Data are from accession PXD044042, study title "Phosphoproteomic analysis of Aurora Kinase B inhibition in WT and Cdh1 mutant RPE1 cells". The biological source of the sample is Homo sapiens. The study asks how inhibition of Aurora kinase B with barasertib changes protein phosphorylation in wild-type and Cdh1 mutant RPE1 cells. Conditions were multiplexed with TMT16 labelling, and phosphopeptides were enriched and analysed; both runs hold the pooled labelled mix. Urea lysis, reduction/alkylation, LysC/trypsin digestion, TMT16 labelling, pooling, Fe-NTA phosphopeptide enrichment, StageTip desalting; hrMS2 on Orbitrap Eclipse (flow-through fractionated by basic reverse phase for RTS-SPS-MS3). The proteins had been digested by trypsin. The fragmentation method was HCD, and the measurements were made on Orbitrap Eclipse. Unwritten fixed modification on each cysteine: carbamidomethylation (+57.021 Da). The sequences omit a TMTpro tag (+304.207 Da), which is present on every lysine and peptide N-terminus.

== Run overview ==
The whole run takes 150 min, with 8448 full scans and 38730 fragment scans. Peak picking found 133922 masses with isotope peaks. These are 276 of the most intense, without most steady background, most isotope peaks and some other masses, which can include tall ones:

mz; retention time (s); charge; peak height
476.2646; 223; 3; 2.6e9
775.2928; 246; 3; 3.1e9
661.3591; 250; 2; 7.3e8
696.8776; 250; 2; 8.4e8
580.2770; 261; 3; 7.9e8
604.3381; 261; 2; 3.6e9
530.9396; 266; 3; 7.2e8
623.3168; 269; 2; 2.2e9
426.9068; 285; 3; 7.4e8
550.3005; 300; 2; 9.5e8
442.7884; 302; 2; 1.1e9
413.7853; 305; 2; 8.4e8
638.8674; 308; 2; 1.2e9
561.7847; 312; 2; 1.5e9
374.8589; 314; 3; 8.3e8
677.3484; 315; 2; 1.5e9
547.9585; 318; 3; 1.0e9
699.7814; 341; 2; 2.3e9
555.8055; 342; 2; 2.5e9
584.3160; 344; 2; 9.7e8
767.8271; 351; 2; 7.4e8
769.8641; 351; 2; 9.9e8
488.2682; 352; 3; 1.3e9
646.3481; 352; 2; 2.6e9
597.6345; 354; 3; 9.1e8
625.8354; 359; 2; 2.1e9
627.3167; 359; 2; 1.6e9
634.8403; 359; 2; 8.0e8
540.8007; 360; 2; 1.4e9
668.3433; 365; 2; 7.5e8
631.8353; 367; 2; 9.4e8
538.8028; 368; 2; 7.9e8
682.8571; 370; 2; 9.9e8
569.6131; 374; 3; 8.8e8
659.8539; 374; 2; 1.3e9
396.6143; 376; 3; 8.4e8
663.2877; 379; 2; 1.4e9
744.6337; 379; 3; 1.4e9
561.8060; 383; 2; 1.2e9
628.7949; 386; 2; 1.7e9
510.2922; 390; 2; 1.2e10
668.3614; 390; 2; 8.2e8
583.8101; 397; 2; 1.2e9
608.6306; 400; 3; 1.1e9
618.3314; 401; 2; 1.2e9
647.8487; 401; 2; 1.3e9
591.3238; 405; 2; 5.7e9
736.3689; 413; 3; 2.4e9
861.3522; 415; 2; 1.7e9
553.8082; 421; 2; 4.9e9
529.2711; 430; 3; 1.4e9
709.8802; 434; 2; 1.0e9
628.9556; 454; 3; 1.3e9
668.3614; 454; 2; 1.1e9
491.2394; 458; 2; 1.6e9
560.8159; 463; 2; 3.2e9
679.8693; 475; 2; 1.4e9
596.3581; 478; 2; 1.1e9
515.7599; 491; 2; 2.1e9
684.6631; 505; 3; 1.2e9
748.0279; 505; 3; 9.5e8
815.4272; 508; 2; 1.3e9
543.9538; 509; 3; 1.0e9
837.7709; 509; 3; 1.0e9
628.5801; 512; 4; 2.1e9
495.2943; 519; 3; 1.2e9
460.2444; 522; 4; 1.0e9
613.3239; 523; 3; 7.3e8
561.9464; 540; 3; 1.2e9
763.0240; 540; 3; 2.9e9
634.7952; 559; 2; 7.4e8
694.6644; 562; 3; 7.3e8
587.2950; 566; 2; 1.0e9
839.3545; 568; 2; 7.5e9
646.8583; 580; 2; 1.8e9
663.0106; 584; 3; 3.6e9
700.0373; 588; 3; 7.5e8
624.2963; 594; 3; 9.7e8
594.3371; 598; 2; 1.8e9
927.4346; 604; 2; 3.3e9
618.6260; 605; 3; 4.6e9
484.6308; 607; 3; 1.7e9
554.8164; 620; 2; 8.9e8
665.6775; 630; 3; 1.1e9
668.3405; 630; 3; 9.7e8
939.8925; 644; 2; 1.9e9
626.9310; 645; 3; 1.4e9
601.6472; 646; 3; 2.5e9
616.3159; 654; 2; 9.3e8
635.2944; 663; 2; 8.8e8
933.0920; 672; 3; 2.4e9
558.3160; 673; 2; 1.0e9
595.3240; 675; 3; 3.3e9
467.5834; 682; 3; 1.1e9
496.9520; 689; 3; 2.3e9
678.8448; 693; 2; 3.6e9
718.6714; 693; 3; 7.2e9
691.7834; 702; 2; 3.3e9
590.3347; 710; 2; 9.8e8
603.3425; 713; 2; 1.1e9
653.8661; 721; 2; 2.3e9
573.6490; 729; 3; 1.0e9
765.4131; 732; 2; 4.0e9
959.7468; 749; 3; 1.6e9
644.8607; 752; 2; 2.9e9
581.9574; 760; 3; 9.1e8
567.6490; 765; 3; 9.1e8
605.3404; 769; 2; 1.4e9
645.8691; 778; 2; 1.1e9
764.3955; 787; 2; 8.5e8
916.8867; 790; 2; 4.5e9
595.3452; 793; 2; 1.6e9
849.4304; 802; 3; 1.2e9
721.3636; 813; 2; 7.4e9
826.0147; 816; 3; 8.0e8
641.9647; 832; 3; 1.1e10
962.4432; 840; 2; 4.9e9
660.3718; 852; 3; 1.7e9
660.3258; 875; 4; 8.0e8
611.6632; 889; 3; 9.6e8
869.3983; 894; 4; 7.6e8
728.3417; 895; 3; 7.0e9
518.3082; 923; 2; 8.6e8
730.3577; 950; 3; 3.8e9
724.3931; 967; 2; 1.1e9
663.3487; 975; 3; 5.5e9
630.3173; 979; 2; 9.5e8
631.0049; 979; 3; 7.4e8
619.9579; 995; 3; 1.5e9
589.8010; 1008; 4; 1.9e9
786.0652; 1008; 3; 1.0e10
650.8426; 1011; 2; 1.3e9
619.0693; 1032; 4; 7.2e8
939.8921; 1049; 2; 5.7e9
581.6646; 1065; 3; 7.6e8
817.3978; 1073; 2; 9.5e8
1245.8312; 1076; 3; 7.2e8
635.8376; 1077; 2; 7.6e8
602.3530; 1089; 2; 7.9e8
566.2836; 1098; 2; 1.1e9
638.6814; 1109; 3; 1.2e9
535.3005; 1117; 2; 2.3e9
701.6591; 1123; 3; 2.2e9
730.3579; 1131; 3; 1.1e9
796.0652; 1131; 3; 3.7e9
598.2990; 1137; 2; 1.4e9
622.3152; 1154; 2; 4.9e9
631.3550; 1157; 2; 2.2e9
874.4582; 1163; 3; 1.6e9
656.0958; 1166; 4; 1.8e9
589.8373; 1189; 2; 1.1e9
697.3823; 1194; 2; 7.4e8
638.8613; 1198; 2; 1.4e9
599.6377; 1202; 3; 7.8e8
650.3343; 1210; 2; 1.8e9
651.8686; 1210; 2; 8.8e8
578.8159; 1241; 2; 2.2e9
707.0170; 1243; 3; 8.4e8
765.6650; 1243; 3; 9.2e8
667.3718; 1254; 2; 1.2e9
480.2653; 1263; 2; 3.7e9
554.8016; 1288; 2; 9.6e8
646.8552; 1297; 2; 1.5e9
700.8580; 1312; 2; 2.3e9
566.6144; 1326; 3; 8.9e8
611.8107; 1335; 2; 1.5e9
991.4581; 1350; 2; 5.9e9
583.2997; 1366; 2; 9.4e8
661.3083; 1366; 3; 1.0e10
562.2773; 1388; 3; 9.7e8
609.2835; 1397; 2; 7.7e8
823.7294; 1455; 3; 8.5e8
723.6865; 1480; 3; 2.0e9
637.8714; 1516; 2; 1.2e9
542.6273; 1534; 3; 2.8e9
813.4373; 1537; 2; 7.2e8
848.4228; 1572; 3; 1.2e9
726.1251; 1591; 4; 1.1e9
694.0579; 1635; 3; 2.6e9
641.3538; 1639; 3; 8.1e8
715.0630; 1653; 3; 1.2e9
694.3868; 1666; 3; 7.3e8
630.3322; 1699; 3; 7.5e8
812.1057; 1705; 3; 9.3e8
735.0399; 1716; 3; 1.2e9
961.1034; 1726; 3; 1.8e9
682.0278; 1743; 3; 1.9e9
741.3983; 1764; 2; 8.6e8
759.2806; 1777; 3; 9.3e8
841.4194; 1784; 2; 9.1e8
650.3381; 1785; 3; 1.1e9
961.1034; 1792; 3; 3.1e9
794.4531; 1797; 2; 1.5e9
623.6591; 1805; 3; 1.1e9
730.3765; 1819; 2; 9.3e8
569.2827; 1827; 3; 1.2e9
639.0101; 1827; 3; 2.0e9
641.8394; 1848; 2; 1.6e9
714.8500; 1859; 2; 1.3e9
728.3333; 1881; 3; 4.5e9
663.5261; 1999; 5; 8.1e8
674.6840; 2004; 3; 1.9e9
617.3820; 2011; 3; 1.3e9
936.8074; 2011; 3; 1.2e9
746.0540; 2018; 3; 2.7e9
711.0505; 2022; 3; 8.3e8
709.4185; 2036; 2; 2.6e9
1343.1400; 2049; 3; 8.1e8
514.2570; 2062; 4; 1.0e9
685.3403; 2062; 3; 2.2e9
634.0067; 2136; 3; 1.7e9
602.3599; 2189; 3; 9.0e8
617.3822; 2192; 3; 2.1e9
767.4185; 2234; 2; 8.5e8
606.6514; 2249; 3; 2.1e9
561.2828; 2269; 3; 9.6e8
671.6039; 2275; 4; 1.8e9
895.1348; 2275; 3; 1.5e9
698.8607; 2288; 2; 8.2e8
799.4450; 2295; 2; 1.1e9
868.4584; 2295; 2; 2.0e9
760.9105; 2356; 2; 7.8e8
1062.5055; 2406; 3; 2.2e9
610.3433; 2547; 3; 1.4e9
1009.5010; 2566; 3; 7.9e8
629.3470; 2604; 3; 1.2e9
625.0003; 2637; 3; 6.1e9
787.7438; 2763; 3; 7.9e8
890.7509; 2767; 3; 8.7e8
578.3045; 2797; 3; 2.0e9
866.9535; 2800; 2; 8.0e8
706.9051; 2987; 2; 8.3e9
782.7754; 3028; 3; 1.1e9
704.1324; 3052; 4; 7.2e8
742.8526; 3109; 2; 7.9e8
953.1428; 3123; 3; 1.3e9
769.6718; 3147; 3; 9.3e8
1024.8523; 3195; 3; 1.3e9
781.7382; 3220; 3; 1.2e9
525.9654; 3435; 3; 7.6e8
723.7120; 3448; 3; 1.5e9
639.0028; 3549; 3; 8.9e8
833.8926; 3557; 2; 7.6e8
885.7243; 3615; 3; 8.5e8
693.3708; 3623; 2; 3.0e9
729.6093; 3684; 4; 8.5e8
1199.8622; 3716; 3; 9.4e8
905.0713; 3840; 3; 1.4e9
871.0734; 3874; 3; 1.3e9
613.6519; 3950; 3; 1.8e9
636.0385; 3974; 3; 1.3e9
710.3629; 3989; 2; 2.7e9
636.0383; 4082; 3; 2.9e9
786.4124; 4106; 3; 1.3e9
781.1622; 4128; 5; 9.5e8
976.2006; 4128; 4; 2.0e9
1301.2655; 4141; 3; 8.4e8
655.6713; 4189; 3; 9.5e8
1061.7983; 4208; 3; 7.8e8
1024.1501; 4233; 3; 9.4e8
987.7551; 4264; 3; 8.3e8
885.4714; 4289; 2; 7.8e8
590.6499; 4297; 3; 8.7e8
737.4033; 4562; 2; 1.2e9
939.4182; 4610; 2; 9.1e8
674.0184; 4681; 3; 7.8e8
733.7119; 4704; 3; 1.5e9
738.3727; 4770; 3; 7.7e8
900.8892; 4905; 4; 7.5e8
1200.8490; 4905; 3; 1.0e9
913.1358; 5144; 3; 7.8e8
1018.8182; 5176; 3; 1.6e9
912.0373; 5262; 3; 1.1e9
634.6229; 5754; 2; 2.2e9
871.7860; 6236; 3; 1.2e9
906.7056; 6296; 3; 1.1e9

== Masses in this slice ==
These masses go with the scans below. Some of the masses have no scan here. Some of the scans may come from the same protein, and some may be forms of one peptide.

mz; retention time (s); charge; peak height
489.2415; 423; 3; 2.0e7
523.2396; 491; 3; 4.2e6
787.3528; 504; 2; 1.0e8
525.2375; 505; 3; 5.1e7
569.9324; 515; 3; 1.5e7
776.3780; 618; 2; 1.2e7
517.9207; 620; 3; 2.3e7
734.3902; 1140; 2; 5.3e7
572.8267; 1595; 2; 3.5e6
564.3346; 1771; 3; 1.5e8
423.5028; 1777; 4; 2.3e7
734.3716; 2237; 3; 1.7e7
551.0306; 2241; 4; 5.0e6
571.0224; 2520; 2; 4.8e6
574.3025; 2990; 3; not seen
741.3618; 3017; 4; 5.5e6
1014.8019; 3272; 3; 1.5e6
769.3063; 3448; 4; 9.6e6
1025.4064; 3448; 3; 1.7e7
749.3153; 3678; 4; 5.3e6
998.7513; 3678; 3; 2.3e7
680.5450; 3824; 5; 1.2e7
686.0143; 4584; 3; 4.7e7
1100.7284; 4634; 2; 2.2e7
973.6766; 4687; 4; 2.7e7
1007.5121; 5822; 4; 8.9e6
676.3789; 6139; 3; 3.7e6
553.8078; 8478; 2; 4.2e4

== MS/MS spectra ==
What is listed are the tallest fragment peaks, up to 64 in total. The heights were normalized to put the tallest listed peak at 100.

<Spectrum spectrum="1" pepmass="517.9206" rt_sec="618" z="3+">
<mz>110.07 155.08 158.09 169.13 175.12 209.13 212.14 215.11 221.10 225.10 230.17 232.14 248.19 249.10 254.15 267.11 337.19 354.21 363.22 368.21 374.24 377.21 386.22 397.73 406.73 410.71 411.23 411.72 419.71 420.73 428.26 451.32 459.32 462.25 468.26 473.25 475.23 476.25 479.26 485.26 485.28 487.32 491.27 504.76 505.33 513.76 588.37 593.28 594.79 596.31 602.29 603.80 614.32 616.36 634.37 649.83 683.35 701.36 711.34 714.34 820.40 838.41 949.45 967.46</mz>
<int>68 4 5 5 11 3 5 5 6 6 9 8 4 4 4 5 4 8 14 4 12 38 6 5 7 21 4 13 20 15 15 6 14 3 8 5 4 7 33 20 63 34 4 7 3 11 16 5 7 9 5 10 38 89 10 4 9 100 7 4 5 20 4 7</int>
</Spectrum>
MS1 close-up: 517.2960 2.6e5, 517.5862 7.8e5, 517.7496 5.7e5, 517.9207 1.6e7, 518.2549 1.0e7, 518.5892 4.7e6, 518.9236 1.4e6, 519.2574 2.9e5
Possible peptides: {"S[Phospho]LEHSEGPVGR": "99%"}
Source protein: Solute carrier family 38 member 10 (SLC38A10, Q9HBR0)
Explained peaks:
mz,ion
175.12,y(1)
232.14,y(2)
428.26,y(4)
485.28,y(5)
614.32,y(6)
701.36,y(7)
838.41,y(8)
419.71,y(8)++
967.46,y(9)
714.34,b(3)
158.09,y(1)-NH3
215.11,y(2)-NH3
411.23,y(4)-NH3
468.26,y(5)-NH3
596.31,y(6)-H2O
683.35,y(7)-H2O
820.40,y(8)-H2O
410.71,y(8)-H2O++
949.45,y(9)-H2O
475.23,y(9)-H2O++
487.32,b(2)-H3PO4
616.36,b(3)-H3PO4
377.21,b(4)-H3PO4++
420.73,b(5)-H3PO4++
513.76,b(7)-H3PO4++
485.26,p-H3PO4+++
155.08,GP internal
225.10,HS internal
249.10,EH-H2O internal
254.15,GPV internal
267.11,EH internal
110.07,H immonium

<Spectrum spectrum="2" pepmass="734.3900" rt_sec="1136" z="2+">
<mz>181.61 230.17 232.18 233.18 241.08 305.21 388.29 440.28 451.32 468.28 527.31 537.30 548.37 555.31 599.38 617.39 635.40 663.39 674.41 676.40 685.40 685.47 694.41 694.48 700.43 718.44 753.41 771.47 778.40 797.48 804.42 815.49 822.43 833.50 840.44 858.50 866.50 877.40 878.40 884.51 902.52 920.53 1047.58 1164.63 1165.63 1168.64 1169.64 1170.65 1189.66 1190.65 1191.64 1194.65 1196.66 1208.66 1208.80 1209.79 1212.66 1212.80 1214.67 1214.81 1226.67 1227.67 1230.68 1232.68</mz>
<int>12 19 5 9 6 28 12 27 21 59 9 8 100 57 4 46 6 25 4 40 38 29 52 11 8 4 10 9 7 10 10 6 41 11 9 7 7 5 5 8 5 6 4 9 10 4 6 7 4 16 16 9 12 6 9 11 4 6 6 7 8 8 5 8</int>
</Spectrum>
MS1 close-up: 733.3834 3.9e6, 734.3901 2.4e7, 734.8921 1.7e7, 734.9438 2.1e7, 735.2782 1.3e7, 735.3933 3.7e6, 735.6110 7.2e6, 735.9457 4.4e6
Possible peptides: {"YSPTS[Phospho]PK": "95%"}
Source protein: DNA-directed RNA polymerase II subunit RPB1 (POLR2A, P24928)
Explained peaks:
mz,ion
451.32,y(1)
548.37,y(2)
468.28,b(1)
555.31,b(2)
753.41,b(4)
617.39,y(3)-H3PO4
718.44,y(4)-H3PO4
815.49,y(5)-H3PO4
902.52,y(6)-H3PO4
537.30,b(2)-H2O
822.43,b(5)-H3PO4
440.28,a(1)
527.31,a(2)
685.40,p-H3PO4++
305.21,tag ion

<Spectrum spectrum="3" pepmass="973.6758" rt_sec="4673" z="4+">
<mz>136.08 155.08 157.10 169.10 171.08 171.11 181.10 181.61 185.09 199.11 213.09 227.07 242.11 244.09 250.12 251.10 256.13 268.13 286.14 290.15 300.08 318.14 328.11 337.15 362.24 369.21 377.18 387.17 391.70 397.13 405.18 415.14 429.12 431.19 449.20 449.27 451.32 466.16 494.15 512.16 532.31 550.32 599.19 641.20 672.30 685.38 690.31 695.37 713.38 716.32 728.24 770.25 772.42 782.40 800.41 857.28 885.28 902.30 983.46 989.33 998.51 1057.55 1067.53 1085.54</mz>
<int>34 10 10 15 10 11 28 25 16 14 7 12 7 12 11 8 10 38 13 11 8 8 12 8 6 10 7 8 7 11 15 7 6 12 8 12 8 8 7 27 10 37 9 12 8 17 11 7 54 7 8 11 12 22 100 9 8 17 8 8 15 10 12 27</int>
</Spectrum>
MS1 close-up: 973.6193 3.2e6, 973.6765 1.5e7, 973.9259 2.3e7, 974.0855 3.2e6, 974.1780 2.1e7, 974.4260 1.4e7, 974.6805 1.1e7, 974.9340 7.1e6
Possible peptides: {"GSTYSPTSPGYSPTSPTYSLTSPAISPDDS[Phospho]DEEN": "40%", "GSTYSPTSPGYSPTSPTYSLTSPAIS[Phospho]PDDSDEEN": "25%", "GSTYSPTSPGYS[Phospho]PTSPTYSLTSPAISPDDSDEEN": "5%", "GSTYSPTSPGYSPTS[Phospho]PTYSLTSPAISPDDSDEEN": "5%"}
These differ only in where the modification sits.
Source protein: DNA-directed RNA polymerase II subunit RPB1 (POLR2A, P24928), if the peptide is right
Explained peaks, taking the likeliest candidate:
mz,ion
362.24,b(1)
449.27,b(2)
550.32,b(3)
713.38,b(4)
800.41,b(5)
998.51,b(7)
1085.54,b(8)
244.09,y(2)-H2O
902.30,y(8)-H3PO4
989.33,y(9)-H3PO4
532.31,b(3)-H2O
695.37,b(4)-H2O
782.40,b(5)-H2O
1067.53,b(8)-H2O
685.38,a(4)
772.42,a(5)
1057.55,a(8)
242.11,SPG internal
256.13,SPA internal
268.13,SPT-H2O internal
286.14,SPT internal
318.14,PGY internal
328.11,PDD internal
369.21,SPAI internal
405.18,SPGY internal
415.14,SPDD internal
449.20,TYSP internal
136.08,Y immonium

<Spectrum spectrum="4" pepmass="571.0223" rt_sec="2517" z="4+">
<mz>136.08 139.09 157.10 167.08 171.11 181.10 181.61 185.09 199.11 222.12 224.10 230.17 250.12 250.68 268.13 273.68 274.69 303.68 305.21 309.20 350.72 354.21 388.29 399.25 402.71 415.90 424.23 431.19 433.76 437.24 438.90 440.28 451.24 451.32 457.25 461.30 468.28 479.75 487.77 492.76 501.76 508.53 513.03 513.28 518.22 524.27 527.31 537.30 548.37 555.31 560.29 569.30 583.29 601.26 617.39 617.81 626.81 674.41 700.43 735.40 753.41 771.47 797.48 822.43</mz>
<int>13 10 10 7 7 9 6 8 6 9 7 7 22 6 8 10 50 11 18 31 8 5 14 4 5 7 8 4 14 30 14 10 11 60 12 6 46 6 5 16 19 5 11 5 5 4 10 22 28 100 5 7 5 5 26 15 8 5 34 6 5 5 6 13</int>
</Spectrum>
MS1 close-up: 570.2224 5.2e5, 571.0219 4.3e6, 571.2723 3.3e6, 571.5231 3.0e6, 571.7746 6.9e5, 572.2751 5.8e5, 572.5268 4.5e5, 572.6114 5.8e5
Possible peptides: {"YSPTSPTYS[Phospho]PTS[Phospho]PK": "35%", "YSPTS[Phospho]PTYSPTS[Phospho]PK": "35%", "YSPTSPTYSPT[Phospho]S[Phospho]PK": "5%", "YSPTSPT[Phospho]YSPTS[Phospho]PK": "5%"}
These differ only in where the modification sits.
Source protein: DNA-directed RNA polymerase II subunit RPB1 (POLR2A, P24928), if the peptide is right
Explained peaks, taking the likeliest candidate:
mz,ion
451.32,y(1)
548.37,y(2)
274.69,y(2)++
468.28,b(1)
555.31,b(2)
753.41,b(4)
617.39,y(3)-H3PO4
309.20,y(3)-H3PO4++
537.30,b(2)-H2O
735.40,b(4)-H2O
822.43,b(5)-H2O
440.28,a(1)
527.31,a(2)
157.10,SP-CO internal
167.08,SP-H2O internal
171.11,PT-CO internal
181.10,PT-H2O internal
185.09,SP internal
199.11,PT internal
136.08,Y immonium
305.21,tag ion

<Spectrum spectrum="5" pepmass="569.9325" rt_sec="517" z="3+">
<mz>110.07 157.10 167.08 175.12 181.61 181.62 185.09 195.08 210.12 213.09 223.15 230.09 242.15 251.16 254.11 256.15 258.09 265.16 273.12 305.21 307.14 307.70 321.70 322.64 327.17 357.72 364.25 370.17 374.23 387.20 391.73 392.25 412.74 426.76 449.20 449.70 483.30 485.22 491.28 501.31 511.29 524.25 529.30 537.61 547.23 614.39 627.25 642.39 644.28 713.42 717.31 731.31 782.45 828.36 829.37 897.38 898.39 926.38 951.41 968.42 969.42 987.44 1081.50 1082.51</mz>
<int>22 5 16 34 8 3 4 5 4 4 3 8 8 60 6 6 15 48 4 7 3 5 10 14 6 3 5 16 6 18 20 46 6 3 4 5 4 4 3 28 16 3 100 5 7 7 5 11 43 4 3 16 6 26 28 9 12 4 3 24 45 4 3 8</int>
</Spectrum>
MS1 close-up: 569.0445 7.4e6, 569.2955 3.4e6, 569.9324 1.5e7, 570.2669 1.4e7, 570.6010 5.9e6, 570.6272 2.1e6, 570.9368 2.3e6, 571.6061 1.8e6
Possible peptides: {"SHIAS[Phospho]PSPCPDR": "99%"}
Source protein: Centriole and centriolar satellite protein OFD1 (OFD1, O75665)
Explained peaks:
mz,ion
175.12,y(1)
387.20,y(3)
547.23,y(4)
644.28,y(5)
322.64,y(5)++
731.31,y(6)
828.36,y(7)
392.25,b(1)
529.30,b(2)
265.16,b(2)++
642.39,b(3)
321.70,b(3)++
713.42,b(4)
273.12,y(2)-NH3
370.17,y(3)-NH3
627.25,y(5)-NH3
897.38,y(8)-H3PO4
449.20,y(8)-H3PO4++
968.42,y(9)-H3PO4
1081.50,y(10)-H3PO4
511.29,b(2)-H2O
256.15,b(2)-H2O++
782.45,b(5)-H3PO4
391.73,b(5)-H3PO4++
364.25,a(1)
501.31,a(2)
614.39,a(3)
157.10,PS-CO internal
167.08,PS-H2O internal
185.09,PS internal
213.09,PD internal
230.09,PC-CO internal
258.09,PC internal
110.07,H immonium
305.21,tag ion

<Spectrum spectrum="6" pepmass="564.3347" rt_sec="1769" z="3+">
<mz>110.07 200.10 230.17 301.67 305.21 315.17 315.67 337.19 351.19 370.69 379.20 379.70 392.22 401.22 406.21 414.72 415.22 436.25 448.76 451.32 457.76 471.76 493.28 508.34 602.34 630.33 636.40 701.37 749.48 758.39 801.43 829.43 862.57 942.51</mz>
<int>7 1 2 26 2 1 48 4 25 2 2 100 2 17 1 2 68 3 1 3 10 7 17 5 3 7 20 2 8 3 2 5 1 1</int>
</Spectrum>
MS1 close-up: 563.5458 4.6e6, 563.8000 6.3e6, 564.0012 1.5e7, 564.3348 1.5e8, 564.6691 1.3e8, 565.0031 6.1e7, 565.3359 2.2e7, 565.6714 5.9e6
Possible peptides: {"MGHAGAIIAGGK": "99%"}
Source protein: Succinate--CoA ligase [ADP/GDP-forming] subunit alpha, mitochondrial (SUCLG1, P53597)
Explained peaks:
mz,ion
451.32,y(1)
508.34,y(2)
636.40,y(4)
749.48,y(5)
862.57,y(6)
436.25,b(1)
493.28,b(2)
630.33,b(3)
315.67,b(3)++
701.37,b(4)
351.19,b(4)++
758.39,b(5)
379.70,b(5)++
829.43,b(6)
415.22,b(6)++
942.51,b(7)
471.76,b(7)++
370.69,b(5)-H2O++
406.21,b(6)-H2O++
602.34,a(3)
801.43,a(6)
200.10,AGA internal
110.07,H immonium
305.21,tag ion

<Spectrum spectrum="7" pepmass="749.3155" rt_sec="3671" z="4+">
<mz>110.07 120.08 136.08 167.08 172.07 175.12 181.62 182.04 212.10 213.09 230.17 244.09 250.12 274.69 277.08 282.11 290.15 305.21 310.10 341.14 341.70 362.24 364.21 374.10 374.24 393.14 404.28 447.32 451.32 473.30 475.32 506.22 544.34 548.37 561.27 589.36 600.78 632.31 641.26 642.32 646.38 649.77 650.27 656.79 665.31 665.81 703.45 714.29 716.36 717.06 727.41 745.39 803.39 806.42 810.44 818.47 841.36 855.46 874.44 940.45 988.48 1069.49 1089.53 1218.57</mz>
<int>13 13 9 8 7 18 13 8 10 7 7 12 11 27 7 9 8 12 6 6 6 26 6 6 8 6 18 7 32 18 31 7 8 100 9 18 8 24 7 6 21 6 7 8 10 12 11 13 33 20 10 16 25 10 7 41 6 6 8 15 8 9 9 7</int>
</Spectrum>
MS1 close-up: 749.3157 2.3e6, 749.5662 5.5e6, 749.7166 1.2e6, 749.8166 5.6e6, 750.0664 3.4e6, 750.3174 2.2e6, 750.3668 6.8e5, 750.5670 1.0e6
Possible peptides: {"GLNGCES[Phospho]PDADDYFEHSPLSEDR": "90%", "GLNGCESPDADDY[Phospho]FEHSPLSEDR": "10%"}
These differ only in where the modification sits.
Source protein: Isoform MEFA of Myocyte-specific enhancer factor 2A (MEF2A, Q02078-2)
Explained peaks, taking the likeliest candidate:
mz,ion
175.12,y(1)
290.15,y(2)
506.22,y(4)
716.36,y(6)
803.39,y(7)
940.45,y(8)
1069.49,y(9)
362.24,b(1)
475.32,b(2)
589.36,b(3)
646.38,b(4)
806.42,b(5)
447.32,a(2)
110.07,H immonium
120.08,F immonium
136.08,Y immonium
305.21,tag ion

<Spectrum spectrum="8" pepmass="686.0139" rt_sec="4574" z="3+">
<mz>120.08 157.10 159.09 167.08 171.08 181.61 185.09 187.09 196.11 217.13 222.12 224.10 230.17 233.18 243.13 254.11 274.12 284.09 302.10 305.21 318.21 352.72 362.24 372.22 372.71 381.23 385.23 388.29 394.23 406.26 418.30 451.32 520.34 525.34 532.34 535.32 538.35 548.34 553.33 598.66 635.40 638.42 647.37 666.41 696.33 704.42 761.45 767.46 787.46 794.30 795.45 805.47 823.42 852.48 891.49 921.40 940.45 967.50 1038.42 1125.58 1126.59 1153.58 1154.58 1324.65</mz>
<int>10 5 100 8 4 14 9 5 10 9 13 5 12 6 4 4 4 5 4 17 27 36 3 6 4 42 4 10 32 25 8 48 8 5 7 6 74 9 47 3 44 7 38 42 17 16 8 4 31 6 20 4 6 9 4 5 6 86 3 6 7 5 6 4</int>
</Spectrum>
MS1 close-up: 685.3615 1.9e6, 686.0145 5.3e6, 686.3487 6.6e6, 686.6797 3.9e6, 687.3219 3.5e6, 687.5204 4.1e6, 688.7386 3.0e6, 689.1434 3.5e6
Possible peptides: {"TFLEGDWTS[Phospho]PSK": "99%"}
Source protein: Putative RNA-binding protein 15B (RBM15B, Q8NDT2)
Explained peaks:
mz,ion
451.32,y(1)
538.35,y(2)
635.40,y(3)
318.21,y(3)++
406.26,b(1)
553.33,b(2)
666.41,b(3)
795.45,b(4)
852.48,b(5)
967.50,b(6)
1153.58,b(7)
520.34,y(2)-H2O
704.42,y(4)-H3PO4
352.72,y(4)-H3PO4++
805.47,y(5)-H3PO4
535.32,b(2)-H2O
525.34,a(2)
638.42,a(3)
767.46,a(4)
1125.58,a(7)
157.10,PS-CO internal
167.08,PS-H2O internal
185.09,PS internal
243.13,LE internal
284.09,EGD-H2O internal
302.10,EGD internal
120.08,F immonium
159.09,W immonium
305.21,tag ion
1126.59,a(7) M+1
1154.58,b(7) M+1

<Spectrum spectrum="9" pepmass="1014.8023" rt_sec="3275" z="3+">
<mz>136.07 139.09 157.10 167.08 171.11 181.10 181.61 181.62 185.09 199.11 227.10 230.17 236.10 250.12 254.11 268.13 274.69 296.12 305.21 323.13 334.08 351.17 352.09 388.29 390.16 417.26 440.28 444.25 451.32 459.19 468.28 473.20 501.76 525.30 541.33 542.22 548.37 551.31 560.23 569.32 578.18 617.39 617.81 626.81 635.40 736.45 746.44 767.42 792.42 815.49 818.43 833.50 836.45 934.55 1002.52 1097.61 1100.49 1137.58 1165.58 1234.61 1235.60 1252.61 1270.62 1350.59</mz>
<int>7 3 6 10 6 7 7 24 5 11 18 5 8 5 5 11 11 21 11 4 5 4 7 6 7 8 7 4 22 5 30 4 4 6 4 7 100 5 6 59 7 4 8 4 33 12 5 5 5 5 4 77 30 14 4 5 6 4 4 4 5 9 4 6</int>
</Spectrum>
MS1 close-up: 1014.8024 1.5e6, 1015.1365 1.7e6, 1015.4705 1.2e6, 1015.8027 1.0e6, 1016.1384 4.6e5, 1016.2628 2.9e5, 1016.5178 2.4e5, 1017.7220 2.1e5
Possible peptides: {"YTPTS[Phospho]PSYSPSS[Phospho]PEYTPTSPK": "55%", "YTPTS[Phospho]PSYS[Phospho]PSSPEYTPTSPK": "20%", "YTPTS[Phospho]PSYSPS[Phospho]SPEYTPTSPK": "15%", "YTPTS[Phospho]PS[Phospho]YSPSSPEYTPTSPK": "10%"}
These differ only in where the modification sits.
Source protein: DNA-directed RNA polymerase II subunit RPB1 (POLR2A, P24928)
Explained peaks, taking the likeliest candidate:
mz,ion
451.32,y(1)
548.37,y(2)
274.69,y(2)++
635.40,y(3)
736.45,y(4)
833.50,y(5)
417.26,y(5)++
934.55,y(6)
1097.61,y(7)
468.28,b(1)
569.32,b(2)
767.42,b(4)
617.39,y(3)-H2O
815.49,y(5)-H2O
551.31,b(2)-H2O
836.45,b(5)-H3PO4
1100.49,b(7)-H2O
1270.62,b(9)-H3PO4
1350.59,b(9)-H2O
440.28,a(1)
541.33,a(2)
157.10,PS-CO internal
167.08,PS-H2O internal
171.11,TP-CO internal
181.10,TP-H2O internal
185.09,PS internal
199.11,TP internal
227.10,PE internal
334.08,S[Phospho]PS-H2O internal
352.09,S[Phospho]PS internal
390.16,PEY internal
578.18,PSS[Phospho]PE internal
136.07,Y immonium
305.21,tag ion

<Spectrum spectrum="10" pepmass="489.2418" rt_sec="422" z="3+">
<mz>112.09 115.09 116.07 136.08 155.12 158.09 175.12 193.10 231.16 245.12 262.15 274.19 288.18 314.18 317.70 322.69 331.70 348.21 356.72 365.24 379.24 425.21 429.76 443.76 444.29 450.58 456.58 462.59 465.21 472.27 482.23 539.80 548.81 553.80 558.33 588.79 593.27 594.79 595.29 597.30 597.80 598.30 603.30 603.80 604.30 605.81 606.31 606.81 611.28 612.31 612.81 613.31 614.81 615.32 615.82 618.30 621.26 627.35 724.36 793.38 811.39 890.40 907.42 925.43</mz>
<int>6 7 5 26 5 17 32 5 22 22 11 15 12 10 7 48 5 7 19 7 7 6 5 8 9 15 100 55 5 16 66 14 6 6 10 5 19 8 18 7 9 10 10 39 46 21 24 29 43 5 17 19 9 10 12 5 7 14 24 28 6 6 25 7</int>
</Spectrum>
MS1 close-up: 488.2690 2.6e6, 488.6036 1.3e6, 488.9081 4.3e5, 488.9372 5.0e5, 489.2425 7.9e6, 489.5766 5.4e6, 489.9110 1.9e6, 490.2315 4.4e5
Possible peptides: {"RNS[Phospho]LEGYSR": "99%"}
Source protein: Putative RNA-binding protein 15B (RBM15B, Q8NDT2)
Explained peaks:
mz,ion
175.12,y(1)
262.15,y(2)
425.21,y(3)
482.23,y(4)
611.28,y(5)
724.36,y(6)
231.16,b(1)++
288.18,b(2)++
158.09,y(1)-NH3
245.12,y(2)-NH3
465.21,y(4)-NH3
593.27,y(5)-H2O
793.38,y(7)-H3PO4
907.42,y(8)-H3PO4
558.33,b(2)-NH3
322.69,b(3)-H3PO4++
379.24,b(4)-H3PO4++
443.76,b(5)-H3PO4++
472.27,b(6)-H3PO4++
553.80,b(7)-H3PO4++
456.58,p-H3PO4+++
112.09,R-NH3 immonium
136.08,Y immonium

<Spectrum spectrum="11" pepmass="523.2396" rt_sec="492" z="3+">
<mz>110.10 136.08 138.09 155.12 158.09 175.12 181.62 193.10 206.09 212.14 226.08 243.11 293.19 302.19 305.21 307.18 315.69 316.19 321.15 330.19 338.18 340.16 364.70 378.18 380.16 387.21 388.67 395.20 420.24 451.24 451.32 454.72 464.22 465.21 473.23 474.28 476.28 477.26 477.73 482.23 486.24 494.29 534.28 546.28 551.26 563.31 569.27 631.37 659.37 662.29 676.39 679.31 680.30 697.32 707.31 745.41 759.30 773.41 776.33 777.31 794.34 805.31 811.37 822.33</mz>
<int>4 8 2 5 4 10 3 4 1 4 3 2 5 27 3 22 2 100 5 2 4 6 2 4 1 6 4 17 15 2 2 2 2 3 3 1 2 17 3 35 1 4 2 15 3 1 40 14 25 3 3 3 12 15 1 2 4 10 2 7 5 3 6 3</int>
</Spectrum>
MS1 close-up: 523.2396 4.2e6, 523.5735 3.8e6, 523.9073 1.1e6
Possible peptides: {"DGS[Phospho]LNQSSGYR": "99%"}
Source protein: Tyrosine-protein kinase Fyn (FYN, P06241)
Explained peaks:
mz,ion
175.12,y(1)
338.18,y(2)
395.20,y(3)
482.23,y(4)
569.27,y(5)
697.32,y(6)
811.37,y(7)
420.24,b(1)
477.26,b(2)
158.09,y(1)-NH3
321.15,y(2)-NH3
378.18,y(3)-NH3
464.22,y(4)-H2O
465.21,y(4)-NH3
551.26,y(5)-H2O
679.31,y(6)-H2O
680.30,y(6)-NH3
340.16,y(6)-H2O++
794.34,y(7)-NH3
546.28,b(3)-H3PO4
659.37,b(4)-H3PO4
773.41,b(5)-H3PO4
243.11,NQ internal
136.08,Y immonium
305.21,tag ion

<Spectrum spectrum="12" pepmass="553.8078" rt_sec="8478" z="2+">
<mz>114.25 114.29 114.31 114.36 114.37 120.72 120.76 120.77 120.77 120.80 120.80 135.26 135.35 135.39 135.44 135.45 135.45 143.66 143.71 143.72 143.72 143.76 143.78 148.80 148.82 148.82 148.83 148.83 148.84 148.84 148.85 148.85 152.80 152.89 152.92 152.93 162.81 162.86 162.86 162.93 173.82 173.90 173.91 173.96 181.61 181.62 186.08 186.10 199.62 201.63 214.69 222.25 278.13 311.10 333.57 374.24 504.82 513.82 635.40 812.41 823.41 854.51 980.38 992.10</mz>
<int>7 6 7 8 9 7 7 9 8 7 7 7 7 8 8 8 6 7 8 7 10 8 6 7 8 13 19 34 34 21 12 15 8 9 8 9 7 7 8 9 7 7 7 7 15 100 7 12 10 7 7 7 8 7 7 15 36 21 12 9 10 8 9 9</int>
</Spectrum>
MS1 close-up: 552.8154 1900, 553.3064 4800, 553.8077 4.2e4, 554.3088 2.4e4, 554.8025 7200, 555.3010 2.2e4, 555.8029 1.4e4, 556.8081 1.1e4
Possible peptides: no reliable match

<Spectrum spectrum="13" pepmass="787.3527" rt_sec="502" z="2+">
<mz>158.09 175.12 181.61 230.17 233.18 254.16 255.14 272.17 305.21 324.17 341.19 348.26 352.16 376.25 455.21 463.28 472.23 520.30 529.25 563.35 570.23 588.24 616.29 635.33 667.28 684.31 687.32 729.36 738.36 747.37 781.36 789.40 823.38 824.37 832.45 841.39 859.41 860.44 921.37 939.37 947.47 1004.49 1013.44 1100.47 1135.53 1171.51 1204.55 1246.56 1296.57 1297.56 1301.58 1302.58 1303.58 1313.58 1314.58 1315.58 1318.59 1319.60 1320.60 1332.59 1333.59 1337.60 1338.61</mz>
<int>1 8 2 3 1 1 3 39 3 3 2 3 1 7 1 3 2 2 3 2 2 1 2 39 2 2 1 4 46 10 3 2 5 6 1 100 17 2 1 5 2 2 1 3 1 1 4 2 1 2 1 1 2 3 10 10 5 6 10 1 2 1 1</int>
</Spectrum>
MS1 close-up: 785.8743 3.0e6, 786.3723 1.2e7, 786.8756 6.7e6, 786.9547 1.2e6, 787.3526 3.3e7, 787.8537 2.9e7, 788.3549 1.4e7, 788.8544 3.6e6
Possible peptides: {"ASGDPGASGMS[Phospho]PR": "99%"}
Source protein: Putative RNA-binding protein 15B (RBM15B, Q8NDT2)
Explained peaks:
mz,ion
175.12,y(1)
272.17,y(2)
939.37,y(9)
376.25,b(1)
463.28,b(2)
520.30,b(3)
635.33,b(4)
789.40,b(6)
860.44,b(7)
947.47,b(8)
1004.49,b(9)
1135.53,b(10)
158.09,y(1)-NH3
254.16,y(2)-H2O
255.14,y(2)-NH3
341.19,y(3)-H3PO4
472.23,y(4)-H3PO4
529.25,y(5)-H3PO4
616.29,y(6)-H3PO4
687.32,y(7)-H3PO4
841.39,y(9)-H3PO4
921.37,y(9)-H2O
1013.44,y(11)-H3PO4
1100.47,y(12)-H3PO4
1204.55,b(11)-H3PO4
348.26,a(1)
832.45,a(7)
738.36,p-H3PO4++
305.21,tag ion

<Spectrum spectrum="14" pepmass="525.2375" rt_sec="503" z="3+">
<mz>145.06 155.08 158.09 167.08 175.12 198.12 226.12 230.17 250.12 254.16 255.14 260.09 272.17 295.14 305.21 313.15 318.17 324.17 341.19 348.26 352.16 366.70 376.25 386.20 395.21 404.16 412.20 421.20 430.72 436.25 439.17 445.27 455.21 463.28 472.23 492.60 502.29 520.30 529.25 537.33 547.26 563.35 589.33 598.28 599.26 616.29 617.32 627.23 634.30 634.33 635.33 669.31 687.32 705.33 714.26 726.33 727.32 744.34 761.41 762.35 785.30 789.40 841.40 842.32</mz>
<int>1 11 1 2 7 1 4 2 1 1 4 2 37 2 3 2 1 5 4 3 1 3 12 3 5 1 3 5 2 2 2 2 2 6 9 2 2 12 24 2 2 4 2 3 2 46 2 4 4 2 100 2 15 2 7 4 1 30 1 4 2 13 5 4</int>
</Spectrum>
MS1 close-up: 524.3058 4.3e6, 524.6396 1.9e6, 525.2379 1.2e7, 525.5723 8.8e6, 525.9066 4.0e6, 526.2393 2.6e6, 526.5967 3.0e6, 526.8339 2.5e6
The same neutral mass as scan 13, in a different charge state and at about the same time. The peaks in common include that scan's b(1), b(2), b(3), b(4), b(6), y(1) and y(2).
Possible peptides: {"ASGDPGASGMS[Phospho]PR": "99%"}
Source protein: Putative RNA-binding protein 15B (RBM15B, Q8NDT2)
Explained peaks:
mz,ion
175.12,y(1)
272.17,y(2)
439.17,y(3)
627.23,y(5)
714.26,y(6)
785.30,y(7)
842.32,y(8)
376.25,b(1)
463.28,b(2)
520.30,b(3)
635.33,b(4)
789.40,b(6)
158.09,y(1)-NH3
254.16,y(2)-H2O
255.14,y(2)-NH3
341.19,y(3)-H3PO4
472.23,y(4)-H3PO4
529.25,y(5)-H3PO4
616.29,y(6)-H3PO4
687.32,y(7)-H3PO4
744.34,y(8)-H3PO4
841.40,y(9)-H3PO4
421.20,y(9)-H3PO4++
445.27,b(2)-H2O
502.29,b(3)-H2O
617.32,b(4)-H2O
348.26,a(1)
761.41,a(6)
145.06,SG internal
155.08,PG internal
226.12,PGA internal
260.09,SGD internal
313.15,PGAS internal
305.21,tag ion

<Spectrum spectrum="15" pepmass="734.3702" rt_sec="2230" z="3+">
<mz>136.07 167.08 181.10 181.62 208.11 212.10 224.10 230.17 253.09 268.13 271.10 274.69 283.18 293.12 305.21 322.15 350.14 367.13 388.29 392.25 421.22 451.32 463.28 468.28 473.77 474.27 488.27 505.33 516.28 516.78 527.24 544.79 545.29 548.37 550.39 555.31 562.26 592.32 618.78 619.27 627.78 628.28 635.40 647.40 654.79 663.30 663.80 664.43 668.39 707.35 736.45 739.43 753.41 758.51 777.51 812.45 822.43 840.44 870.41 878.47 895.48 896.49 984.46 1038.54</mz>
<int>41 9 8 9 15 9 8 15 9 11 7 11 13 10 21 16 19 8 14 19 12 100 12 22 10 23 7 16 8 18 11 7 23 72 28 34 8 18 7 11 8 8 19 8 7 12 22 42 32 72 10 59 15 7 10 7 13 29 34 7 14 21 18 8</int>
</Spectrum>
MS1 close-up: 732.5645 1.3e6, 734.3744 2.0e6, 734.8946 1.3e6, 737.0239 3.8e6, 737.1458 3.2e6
Compared with scan 2, the neutral mass is about 733.32 Da heavier. The peaks in common include scan 2's b(1), b(2), b(4), y(1) and y(2).
Possible peptides: {"YSPTSPTYS[Phospho]PTSPK": "90%", "YSPTSPTY[Phospho]SPTSPK": "5%"}
These differ only in where the modification sits.
Source protein: DNA-directed RNA polymerase II subunit RPB1 (POLR2A, P24928)
Explained peaks, taking the likeliest candidate:
mz,ion
451.32,y(1)
548.37,y(2)
274.69,y(2)++
635.40,y(3)
736.45,y(4)
468.28,b(1)
555.31,b(2)
753.41,b(4)
840.44,b(5)
1038.54,b(7)
822.43,b(5)-H2O
812.45,a(5)
136.07,Y immonium
305.21,tag ion

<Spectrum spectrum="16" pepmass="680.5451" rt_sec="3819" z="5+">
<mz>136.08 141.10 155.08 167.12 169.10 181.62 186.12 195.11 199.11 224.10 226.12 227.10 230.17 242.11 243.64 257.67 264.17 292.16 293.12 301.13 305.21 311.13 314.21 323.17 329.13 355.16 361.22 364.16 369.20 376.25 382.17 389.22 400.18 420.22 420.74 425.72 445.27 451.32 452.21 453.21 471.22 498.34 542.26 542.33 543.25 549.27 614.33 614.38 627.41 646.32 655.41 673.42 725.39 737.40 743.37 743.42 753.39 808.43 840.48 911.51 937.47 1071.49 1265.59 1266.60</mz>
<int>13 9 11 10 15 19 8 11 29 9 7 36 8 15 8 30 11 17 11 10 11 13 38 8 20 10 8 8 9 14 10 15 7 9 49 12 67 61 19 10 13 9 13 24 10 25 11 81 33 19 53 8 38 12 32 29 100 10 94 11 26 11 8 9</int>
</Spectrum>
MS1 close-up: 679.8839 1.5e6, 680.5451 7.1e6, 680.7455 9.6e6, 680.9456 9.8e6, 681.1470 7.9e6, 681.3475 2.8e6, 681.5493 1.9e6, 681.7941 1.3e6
Possible peptides: {"AS[Phospho]PLPPPPPPPGAEPACPGSSAAAPEYK": "90%"}
Source protein: Putative RNA-binding protein 15B (RBM15B, Q8NDT2)
Explained peaks:
mz,ion
451.32,y(1)
614.38,y(2)
743.42,y(3)
840.48,y(4)
420.74,y(4)++
911.51,y(5)
614.33,y(9)++
376.25,b(1)
543.25,b(2)
753.39,b(4)
445.27,b(2)-H3PO4
542.33,b(3)-H3PO4
655.41,b(4)-H3PO4
725.39,a(4)
141.10,PA-CO internal
155.08,PG internal
167.12,PP-CO internal
169.10,PA internal
195.11,PP internal
199.11,EP-CO internal
224.10,PGS-H2O internal
226.12,PGA internal
227.10,EP internal
242.11,PGS internal
292.16,PPP internal
323.17,PPGA internal
329.13,PAC internal
355.16,PGAE internal
389.22,PPPP internal
400.18,PGSSA internal
420.22,PPPGA internal
452.21,PPGAE internal
471.22,PGSSAA internal
549.27,PPPGAE internal
136.08,Y immonium
305.21,tag ion

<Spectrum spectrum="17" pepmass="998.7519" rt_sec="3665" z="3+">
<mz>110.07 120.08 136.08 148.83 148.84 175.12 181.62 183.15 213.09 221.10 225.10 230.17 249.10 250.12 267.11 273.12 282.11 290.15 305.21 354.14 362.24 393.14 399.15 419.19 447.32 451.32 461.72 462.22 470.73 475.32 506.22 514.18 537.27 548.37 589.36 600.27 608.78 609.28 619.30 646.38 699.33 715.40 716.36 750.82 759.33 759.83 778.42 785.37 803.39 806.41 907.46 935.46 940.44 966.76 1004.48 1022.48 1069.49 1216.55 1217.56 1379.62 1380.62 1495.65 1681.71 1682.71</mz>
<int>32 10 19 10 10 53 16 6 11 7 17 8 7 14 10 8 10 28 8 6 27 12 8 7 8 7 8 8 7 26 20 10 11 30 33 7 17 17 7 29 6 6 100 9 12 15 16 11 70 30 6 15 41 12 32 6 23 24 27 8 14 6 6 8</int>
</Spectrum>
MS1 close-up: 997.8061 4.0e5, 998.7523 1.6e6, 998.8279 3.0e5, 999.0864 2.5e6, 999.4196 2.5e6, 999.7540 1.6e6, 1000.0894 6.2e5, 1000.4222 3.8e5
Same neutral mass as scan 7, in a different charge state and at about the same time. Recurring here: that scan's b(5), y(1), y(2), y(4), y(6), y(7), y(8) and y(9).
Possible peptides: {"GLNGCES[Phospho]PDADDYFEHSPLSEDR": "99%"}
Source protein: Isoform MEFA of Myocyte-specific enhancer factor 2A (MEF2A, Q02078-2)
Explained peaks:
mz,ion
175.12,y(1)
290.15,y(2)
419.19,y(3)
506.22,y(4)
619.30,y(5)
716.36,y(6)
803.39,y(7)
940.44,y(8)
470.73,y(8)++
1069.49,y(9)
1216.55,y(10)
608.78,y(10)++
1379.62,y(11)
362.24,b(1)
475.32,b(2)
589.36,b(3)
646.38,b(4)
806.41,b(5)
935.46,b(6)
273.12,y(2)-NH3
699.33,y(6)-NH3
785.37,y(7)-H2O
461.72,y(8)-H2O++
600.27,y(10)-NH3++
1004.48,b(7)-H3PO4
447.32,a(2)
778.42,a(5)
907.46,a(6)
213.09,PD internal
225.10,HS internal
249.10,EH-H2O internal
267.11,EH internal
354.14,EHS internal
399.15,PDAD internal
514.18,PDADD internal
110.07,H immonium
120.08,F immonium
136.08,Y immonium
305.21,tag ion
462.22,y(8)-H2O++ M+1
609.28,y(10)++ M+1
1217.56,y(10) M+1

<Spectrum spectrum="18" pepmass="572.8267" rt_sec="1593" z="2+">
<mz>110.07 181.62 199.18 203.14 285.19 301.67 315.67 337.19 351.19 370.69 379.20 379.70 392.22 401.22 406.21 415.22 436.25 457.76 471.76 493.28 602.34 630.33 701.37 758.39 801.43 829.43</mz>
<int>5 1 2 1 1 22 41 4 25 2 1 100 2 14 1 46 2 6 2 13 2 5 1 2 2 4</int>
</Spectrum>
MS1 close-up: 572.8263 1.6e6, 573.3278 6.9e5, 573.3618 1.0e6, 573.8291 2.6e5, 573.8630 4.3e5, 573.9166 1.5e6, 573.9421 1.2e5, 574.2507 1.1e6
Compared with scan 6, this peptide measures about 546.34 Da lighter. The peaks in common include that scan's b(3), b(4), b(4)++, b(5), b(5)++, b(6), b(6)++ and b(7)++. Moved by the same mass: scan 6's y(5) to 203.14 (y(2) here).
Possible peptides: {"MGHAGAIIA": "99%"}
Source protein: Succinate--CoA ligase [ADP/GDP-forming] subunit alpha, mitochondrial (SUCLG1, P53597)
Explained peaks:
mz,ion
203.14,y(2)
436.25,b(1)
493.28,b(2)
630.33,b(3)
701.37,b(4)
351.19,b(4)++
758.39,b(5)
379.70,b(5)++
829.43,b(6)
415.22,b(6)++
471.76,b(7)++
370.69,b(5)-H2O++
406.21,b(6)-H2O++
602.34,a(3)
801.43,a(6)
110.07,H immonium

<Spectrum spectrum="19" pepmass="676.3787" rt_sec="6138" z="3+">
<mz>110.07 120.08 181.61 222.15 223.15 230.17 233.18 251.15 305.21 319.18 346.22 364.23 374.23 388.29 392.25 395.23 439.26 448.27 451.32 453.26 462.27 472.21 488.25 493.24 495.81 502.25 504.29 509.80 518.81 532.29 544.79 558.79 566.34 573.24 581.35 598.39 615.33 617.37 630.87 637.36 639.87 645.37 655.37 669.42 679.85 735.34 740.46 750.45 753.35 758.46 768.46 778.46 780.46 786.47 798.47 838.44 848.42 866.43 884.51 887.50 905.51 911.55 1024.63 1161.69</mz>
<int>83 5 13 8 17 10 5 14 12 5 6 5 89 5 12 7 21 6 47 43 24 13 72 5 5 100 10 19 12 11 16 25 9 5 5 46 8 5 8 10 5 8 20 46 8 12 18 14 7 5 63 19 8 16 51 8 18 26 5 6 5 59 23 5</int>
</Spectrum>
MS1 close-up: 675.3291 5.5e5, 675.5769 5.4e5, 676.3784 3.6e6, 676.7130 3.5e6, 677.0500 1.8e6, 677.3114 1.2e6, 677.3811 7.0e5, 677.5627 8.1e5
Possible peptides: {"S[Phospho]PPSLHLLEAFK": "99%"}
Source protein: Centriole and centriolar satellite protein OFD1 (OFD1, O75665)
Explained peaks:
mz,ion
451.32,y(1)
598.39,y(2)
669.42,y(3)
798.47,y(4)
911.55,y(5)
1024.63,y(6)
1161.69,y(7)
581.35,y(7)++
778.46,y(11)++
472.21,b(1)
753.35,b(4)
866.43,b(5)
502.25,b(6)++
558.79,b(7)++
615.33,b(8)++
679.85,b(9)++
780.46,y(4)-H2O
655.37,b(4)-H3PO4
735.34,b(4)-H2O
768.46,b(5)-H3PO4
848.42,b(5)-H2O
905.51,b(6)-H3PO4
453.26,b(6)-H3PO4++
493.24,b(6)-H2O++
509.80,b(7)-H3PO4++
566.34,b(8)-H3PO4++
630.87,b(9)-H3PO4++
838.44,a(5)
223.15,LH-CO internal
251.15,LH internal
364.23,LHL internal
395.23,PPSL internal
532.29,PPSLH internal
645.37,PPSLHL internal
110.07,H immonium
120.08,F immonium
305.21,tag ion

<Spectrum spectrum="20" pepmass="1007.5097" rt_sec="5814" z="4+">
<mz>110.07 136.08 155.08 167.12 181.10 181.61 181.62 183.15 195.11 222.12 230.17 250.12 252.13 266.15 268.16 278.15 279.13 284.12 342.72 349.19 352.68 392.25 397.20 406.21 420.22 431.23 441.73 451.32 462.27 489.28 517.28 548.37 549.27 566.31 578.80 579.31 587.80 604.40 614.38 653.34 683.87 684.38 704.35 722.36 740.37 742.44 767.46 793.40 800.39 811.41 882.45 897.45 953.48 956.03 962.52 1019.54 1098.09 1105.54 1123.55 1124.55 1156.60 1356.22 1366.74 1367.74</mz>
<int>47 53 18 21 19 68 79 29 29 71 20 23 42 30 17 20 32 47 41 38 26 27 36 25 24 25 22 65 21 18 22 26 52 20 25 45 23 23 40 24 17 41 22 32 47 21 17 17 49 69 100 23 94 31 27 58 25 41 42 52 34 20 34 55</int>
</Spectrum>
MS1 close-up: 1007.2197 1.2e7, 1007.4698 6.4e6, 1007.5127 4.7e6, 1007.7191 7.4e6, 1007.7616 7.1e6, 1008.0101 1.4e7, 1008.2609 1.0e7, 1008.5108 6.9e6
Possible peptides: {"SSSSSAAAST[Phospho]PPPGPPAPADPLGYLPLHGGYQYK": "55%", "SSSSSAAAS[Phospho]TPPPGPPAPADPLGYLPLHGGYQYK": "30%"}
These differ only in where the modification sits.
Source protein: Putative RNA-binding protein 15B (RBM15B, Q8NDT2)
Explained peaks, taking the likeliest candidate:
mz,ion
451.32,y(1)
614.38,y(2)
742.44,y(3)
962.52,y(5)
1019.54,y(6)
1156.60,y(7)
578.80,y(7)++
1366.74,y(9)
683.87,y(9)++
392.25,b(1)
566.31,b(3)
653.34,b(4)
740.37,b(5)
811.41,b(6)
882.45,b(7)
953.48,b(8)
722.36,b(5)-H2O
793.40,b(6)-H2O
1123.55,b(10)-H3PO4
252.13,PPG internal
266.15,PPA internal
268.16,PLG internal
284.12,PAD internal
349.19,PPPG internal
397.20,ADPL internal
420.22,PGPPA internal
431.23,PLGY internal
517.28,PPGPPA internal
549.27,PPAPAD internal
110.07,H immonium
136.08,Y immonium
1124.55,b(10)-H3PO4 M+1
1367.74,y(9) M+1

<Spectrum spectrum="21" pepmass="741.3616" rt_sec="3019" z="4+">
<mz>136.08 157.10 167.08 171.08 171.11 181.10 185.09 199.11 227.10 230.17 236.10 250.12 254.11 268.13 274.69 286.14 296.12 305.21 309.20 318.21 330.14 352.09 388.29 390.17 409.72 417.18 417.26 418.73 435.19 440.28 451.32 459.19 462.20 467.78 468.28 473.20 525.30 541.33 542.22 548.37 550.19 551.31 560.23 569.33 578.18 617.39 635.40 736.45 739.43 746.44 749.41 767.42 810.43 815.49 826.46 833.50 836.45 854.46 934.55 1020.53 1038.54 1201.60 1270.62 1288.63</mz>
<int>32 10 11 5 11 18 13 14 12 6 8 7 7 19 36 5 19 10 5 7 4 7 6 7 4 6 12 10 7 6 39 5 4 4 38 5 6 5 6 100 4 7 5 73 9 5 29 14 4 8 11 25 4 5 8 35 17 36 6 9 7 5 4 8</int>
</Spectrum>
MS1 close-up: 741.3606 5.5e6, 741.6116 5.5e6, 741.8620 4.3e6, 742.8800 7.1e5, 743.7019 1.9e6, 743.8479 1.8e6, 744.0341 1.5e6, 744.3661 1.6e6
Possible peptides: {"YTPTSPSYSPSS[Phospho]PEYTPTSPK": "70%", "YTPTSPSYSPS[Phospho]SPEYTPTSPK": "20%", "YTPTSPSYS[Phospho]PSSPEYTPTSPK": "5%"}
These differ only in where the modification sits.
Source protein: DNA-directed RNA polymerase II subunit RPB1 (POLR2A, P24928)
Explained peaks, taking the likeliest candidate:
mz,ion
451.32,y(1)
548.37,y(2)
274.69,y(2)++
635.40,y(3)
318.21,y(3)++
736.45,y(4)
833.50,y(5)
417.26,y(5)++
934.55,y(6)
467.78,y(6)++
468.28,b(1)
569.33,b(2)
767.42,b(4)
854.46,b(5)
1038.54,b(7)
1201.60,b(8)
1288.63,b(9)
617.39,y(3)-H2O
309.20,y(3)-H2O++
815.49,y(5)-H2O
551.31,b(2)-H2O
749.41,b(4)-H2O
836.45,b(5)-H2O
1020.53,b(7)-H2O
1270.62,b(9)-H2O
440.28,a(1)
541.33,a(2)
739.43,a(4)
826.46,a(5)
157.10,SP-CO internal
167.08,SP-H2O internal
171.11,TP-CO internal
181.10,TP-H2O internal
185.09,SP internal
199.11,TP internal
227.10,PE internal
268.13,PTS-H2O internal
286.14,PTS internal
352.09,PSS[Phospho] internal
390.17,PEY internal
435.19,SPSY internal
578.18,PSS[Phospho]PE internal
136.08,Y immonium
305.21,tag ion

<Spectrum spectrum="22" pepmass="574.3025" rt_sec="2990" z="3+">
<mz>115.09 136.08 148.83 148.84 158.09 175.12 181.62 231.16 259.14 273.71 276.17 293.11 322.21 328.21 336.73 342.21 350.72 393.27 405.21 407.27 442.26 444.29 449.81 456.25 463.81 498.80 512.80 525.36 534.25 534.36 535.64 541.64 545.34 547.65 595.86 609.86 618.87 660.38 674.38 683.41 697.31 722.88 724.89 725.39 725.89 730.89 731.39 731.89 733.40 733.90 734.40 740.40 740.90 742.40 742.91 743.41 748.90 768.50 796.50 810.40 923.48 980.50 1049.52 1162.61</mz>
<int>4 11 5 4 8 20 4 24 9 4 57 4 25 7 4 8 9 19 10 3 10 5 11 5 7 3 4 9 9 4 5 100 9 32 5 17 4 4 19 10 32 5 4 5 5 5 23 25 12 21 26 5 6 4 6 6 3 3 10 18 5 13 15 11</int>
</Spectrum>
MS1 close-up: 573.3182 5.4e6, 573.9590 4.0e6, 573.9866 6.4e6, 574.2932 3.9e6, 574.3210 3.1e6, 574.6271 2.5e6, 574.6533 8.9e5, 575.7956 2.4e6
Possible peptides: {"RIS[Phospho]GLIYEETR": "99%"}
Source protein: Histone H4 (H4C1, P62805)
Explained peaks:
mz,ion
175.12,y(1)
276.17,y(2)
405.21,y(3)
534.25,y(4)
697.31,y(5)
810.40,y(6)
923.48,y(7)
980.50,y(8)
231.16,b(1)++
456.25,b(5)++
512.80,b(6)++
158.09,y(1)-NH3
259.14,y(2)-NH3
1049.52,y(9)-H3PO4
1162.61,y(10)-H3PO4
322.21,b(3)-H3PO4++
350.72,b(4)-H3PO4++
407.27,b(5)-H3PO4++
463.81,b(6)-H3PO4++
545.34,b(7)-H3PO4++
609.86,b(8)-H3PO4++
674.38,b(9)-H3PO4++
541.64,p-H3PO4+++
293.11,YE internal
136.08,Y immonium

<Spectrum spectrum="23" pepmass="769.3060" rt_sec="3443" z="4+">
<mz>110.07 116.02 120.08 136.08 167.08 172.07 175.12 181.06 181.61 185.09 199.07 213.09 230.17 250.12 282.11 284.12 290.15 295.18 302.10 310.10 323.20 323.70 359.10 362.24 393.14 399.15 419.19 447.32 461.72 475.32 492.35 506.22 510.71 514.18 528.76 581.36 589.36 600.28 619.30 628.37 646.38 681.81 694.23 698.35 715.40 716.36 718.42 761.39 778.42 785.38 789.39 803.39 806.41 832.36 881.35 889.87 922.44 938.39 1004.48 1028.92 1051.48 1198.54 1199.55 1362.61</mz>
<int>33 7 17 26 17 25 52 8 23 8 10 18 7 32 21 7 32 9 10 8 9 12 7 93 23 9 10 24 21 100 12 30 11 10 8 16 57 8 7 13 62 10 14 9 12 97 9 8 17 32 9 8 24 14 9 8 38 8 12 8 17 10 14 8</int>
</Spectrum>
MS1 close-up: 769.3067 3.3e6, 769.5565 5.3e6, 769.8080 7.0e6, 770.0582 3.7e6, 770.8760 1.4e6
Compared with scan 17, this peptide measures about 79.96 Da heavier. Shared peaks include scan 17's b(4), b(5), y(1), y(2), y(3), y(4), y(5) and y(6). Shifted by that mass, divided by the ion's charge: that scan's y(8)++ to 510.71.
Possible peptides: {"GLNGCES[Phospho]PDADDYFEHS[Phospho]PLSEDR": "95%"}
Source protein: Isoform MEFA of Myocyte-specific enhancer factor 2A (MEF2A, Q02078-2)
Explained peaks:
mz,ion
175.12,y(1)
290.15,y(2)
419.19,y(3)
506.22,y(4)
619.30,y(5)
716.36,y(6)
510.71,y(8)++
362.24,b(1)
475.32,b(2)
589.36,b(3)
646.38,b(4)
806.41,b(5)
698.35,y(6)-H2O
785.38,y(7)-H3PO4
922.44,y(8)-H3PO4
461.72,y(8)-H3PO4++
1051.48,y(9)-H3PO4
1198.54,y(10)-H3PO4
628.37,b(4)-H2O
789.39,b(5)-NH3
1004.48,b(7)-H3PO4
447.32,a(2)
778.42,a(5)
172.07,NG internal
185.09,PD-CO internal
213.09,PD internal
284.12,PDA internal
302.10,DAD internal
399.15,PDAD internal
514.18,PDADD internal
110.07,H immonium
120.08,F immonium
136.08,Y immonium
1199.55,y(10)-H3PO4 M+1

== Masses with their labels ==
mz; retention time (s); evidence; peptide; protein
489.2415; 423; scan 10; RNS[Phospho]LEGYSR; RBM15B
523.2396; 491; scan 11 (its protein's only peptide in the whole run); DGS[Phospho]LNQSSGYR; FYN (rests on one peptide)
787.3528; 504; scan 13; ASGDPGASGMS[Phospho]PR; RBM15B
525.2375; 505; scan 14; ASGDPGASGMS[Phospho]PR; RBM15B
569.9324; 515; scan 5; SHIAS[Phospho]PSPCPDR; OFD1
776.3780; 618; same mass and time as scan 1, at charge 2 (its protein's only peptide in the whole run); S[Phospho]LEHSEGPVGR; SLC38A10 (rests on one peptide)
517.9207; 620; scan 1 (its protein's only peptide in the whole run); S[Phospho]LEHSEGPVGR; SLC38A10 (rests on one peptide)
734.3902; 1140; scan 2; YSPTS[Phospho]PK; POLR2A
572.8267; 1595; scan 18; MGHAGAIIA; SUCLG1
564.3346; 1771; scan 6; MGHAGAIIAGGK; SUCLG1
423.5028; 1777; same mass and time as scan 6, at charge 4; MGHAGAIIAGGK; SUCLG1
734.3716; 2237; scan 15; YSPTSPTYS[Phospho]PTSPK (site uncertain); POLR2A
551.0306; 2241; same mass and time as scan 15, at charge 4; YSPTSPTYS[Phospho]PTSPK (site uncertain); POLR2A
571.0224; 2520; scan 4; YSPTSPTYS[Phospho]PTS[Phospho]PK (only a guess); POLR2A, if the peptide is right
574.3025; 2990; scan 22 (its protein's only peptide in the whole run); RIS[Phospho]GLIYEETR; H4C1 (rests on one peptide)
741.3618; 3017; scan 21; YTPTSPSYSPSS[Phospho]PEYTPTSPK (site uncertain); POLR2A
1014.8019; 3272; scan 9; YTPTS[Phospho]PSYSPSS[Phospho]PEYTPTSPK (site uncertain); POLR2A
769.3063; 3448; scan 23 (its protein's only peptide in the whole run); GLNGCES[Phospho]PDADDYFEHS[Phospho]PLSEDR; MEF2A (rests on one peptide)
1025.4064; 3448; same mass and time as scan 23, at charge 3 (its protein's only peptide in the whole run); GLNGCES[Phospho]PDADDYFEHS[Phospho]PLSEDR; MEF2A (rests on one peptide)
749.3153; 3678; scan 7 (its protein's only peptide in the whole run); GLNGCES[Phospho]PDADDYFEHSPLSEDR (site uncertain); MEF2A (rests on one peptide)
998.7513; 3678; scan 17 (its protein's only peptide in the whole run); GLNGCES[Phospho]PDADDYFEHSPLSEDR; MEF2A (rests on one peptide)
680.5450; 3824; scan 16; AS[Phospho]PLPPPPPPPGAEPACPGSSAAAPEYK; RBM15B
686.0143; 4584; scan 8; TFLEGDWTS[Phospho]PSK; RBM15B
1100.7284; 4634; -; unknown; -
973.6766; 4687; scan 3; GSTYSPTSPGYSPTSPTYSLTSPAISPDDS[Phospho]DEEN (only a guess); POLR2A, if the peptide is right
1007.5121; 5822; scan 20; SSSSSAAAST[Phospho]PPPGPPAPADPLGYLPLHGGYQYK (site uncertain); RBM15B
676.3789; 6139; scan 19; S[Phospho]PPSLHLLEAFK; OFD1
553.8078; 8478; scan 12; unknown; -

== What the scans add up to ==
- Scans 2, 9, 15 and 21: 3 peptides of DNA-directed RNA polymerase II subunit RPB1 (POLR2A, P24928). These scans cover residues 1839-1866 and 1909-1922 of its 1970 residues. Scans 3 and 4 may belong here too.
- Scans 5 and 19: 2 peptides of Centriole and centriolar satellite protein OFD1 (OFD1, O75665). These scans cover residues 669-680 and 758-769 of its 1012 residues.
- Scans 6 and 18: 2 peptides of Succinate--CoA ligase [ADP/GDP-forming] subunit alpha, mitochondrial (SUCLG1, P53597). These scans cover residues 297-308 of its 346 residues.
- Scans 8, 10, 13, 14, 16 and 20: 5 peptides of Putative RNA-binding protein 15B (RBM15B, Q8NDT2). These scans cover residues 99-139, 229-262, 544-555 and 560-568 of its 890 residues.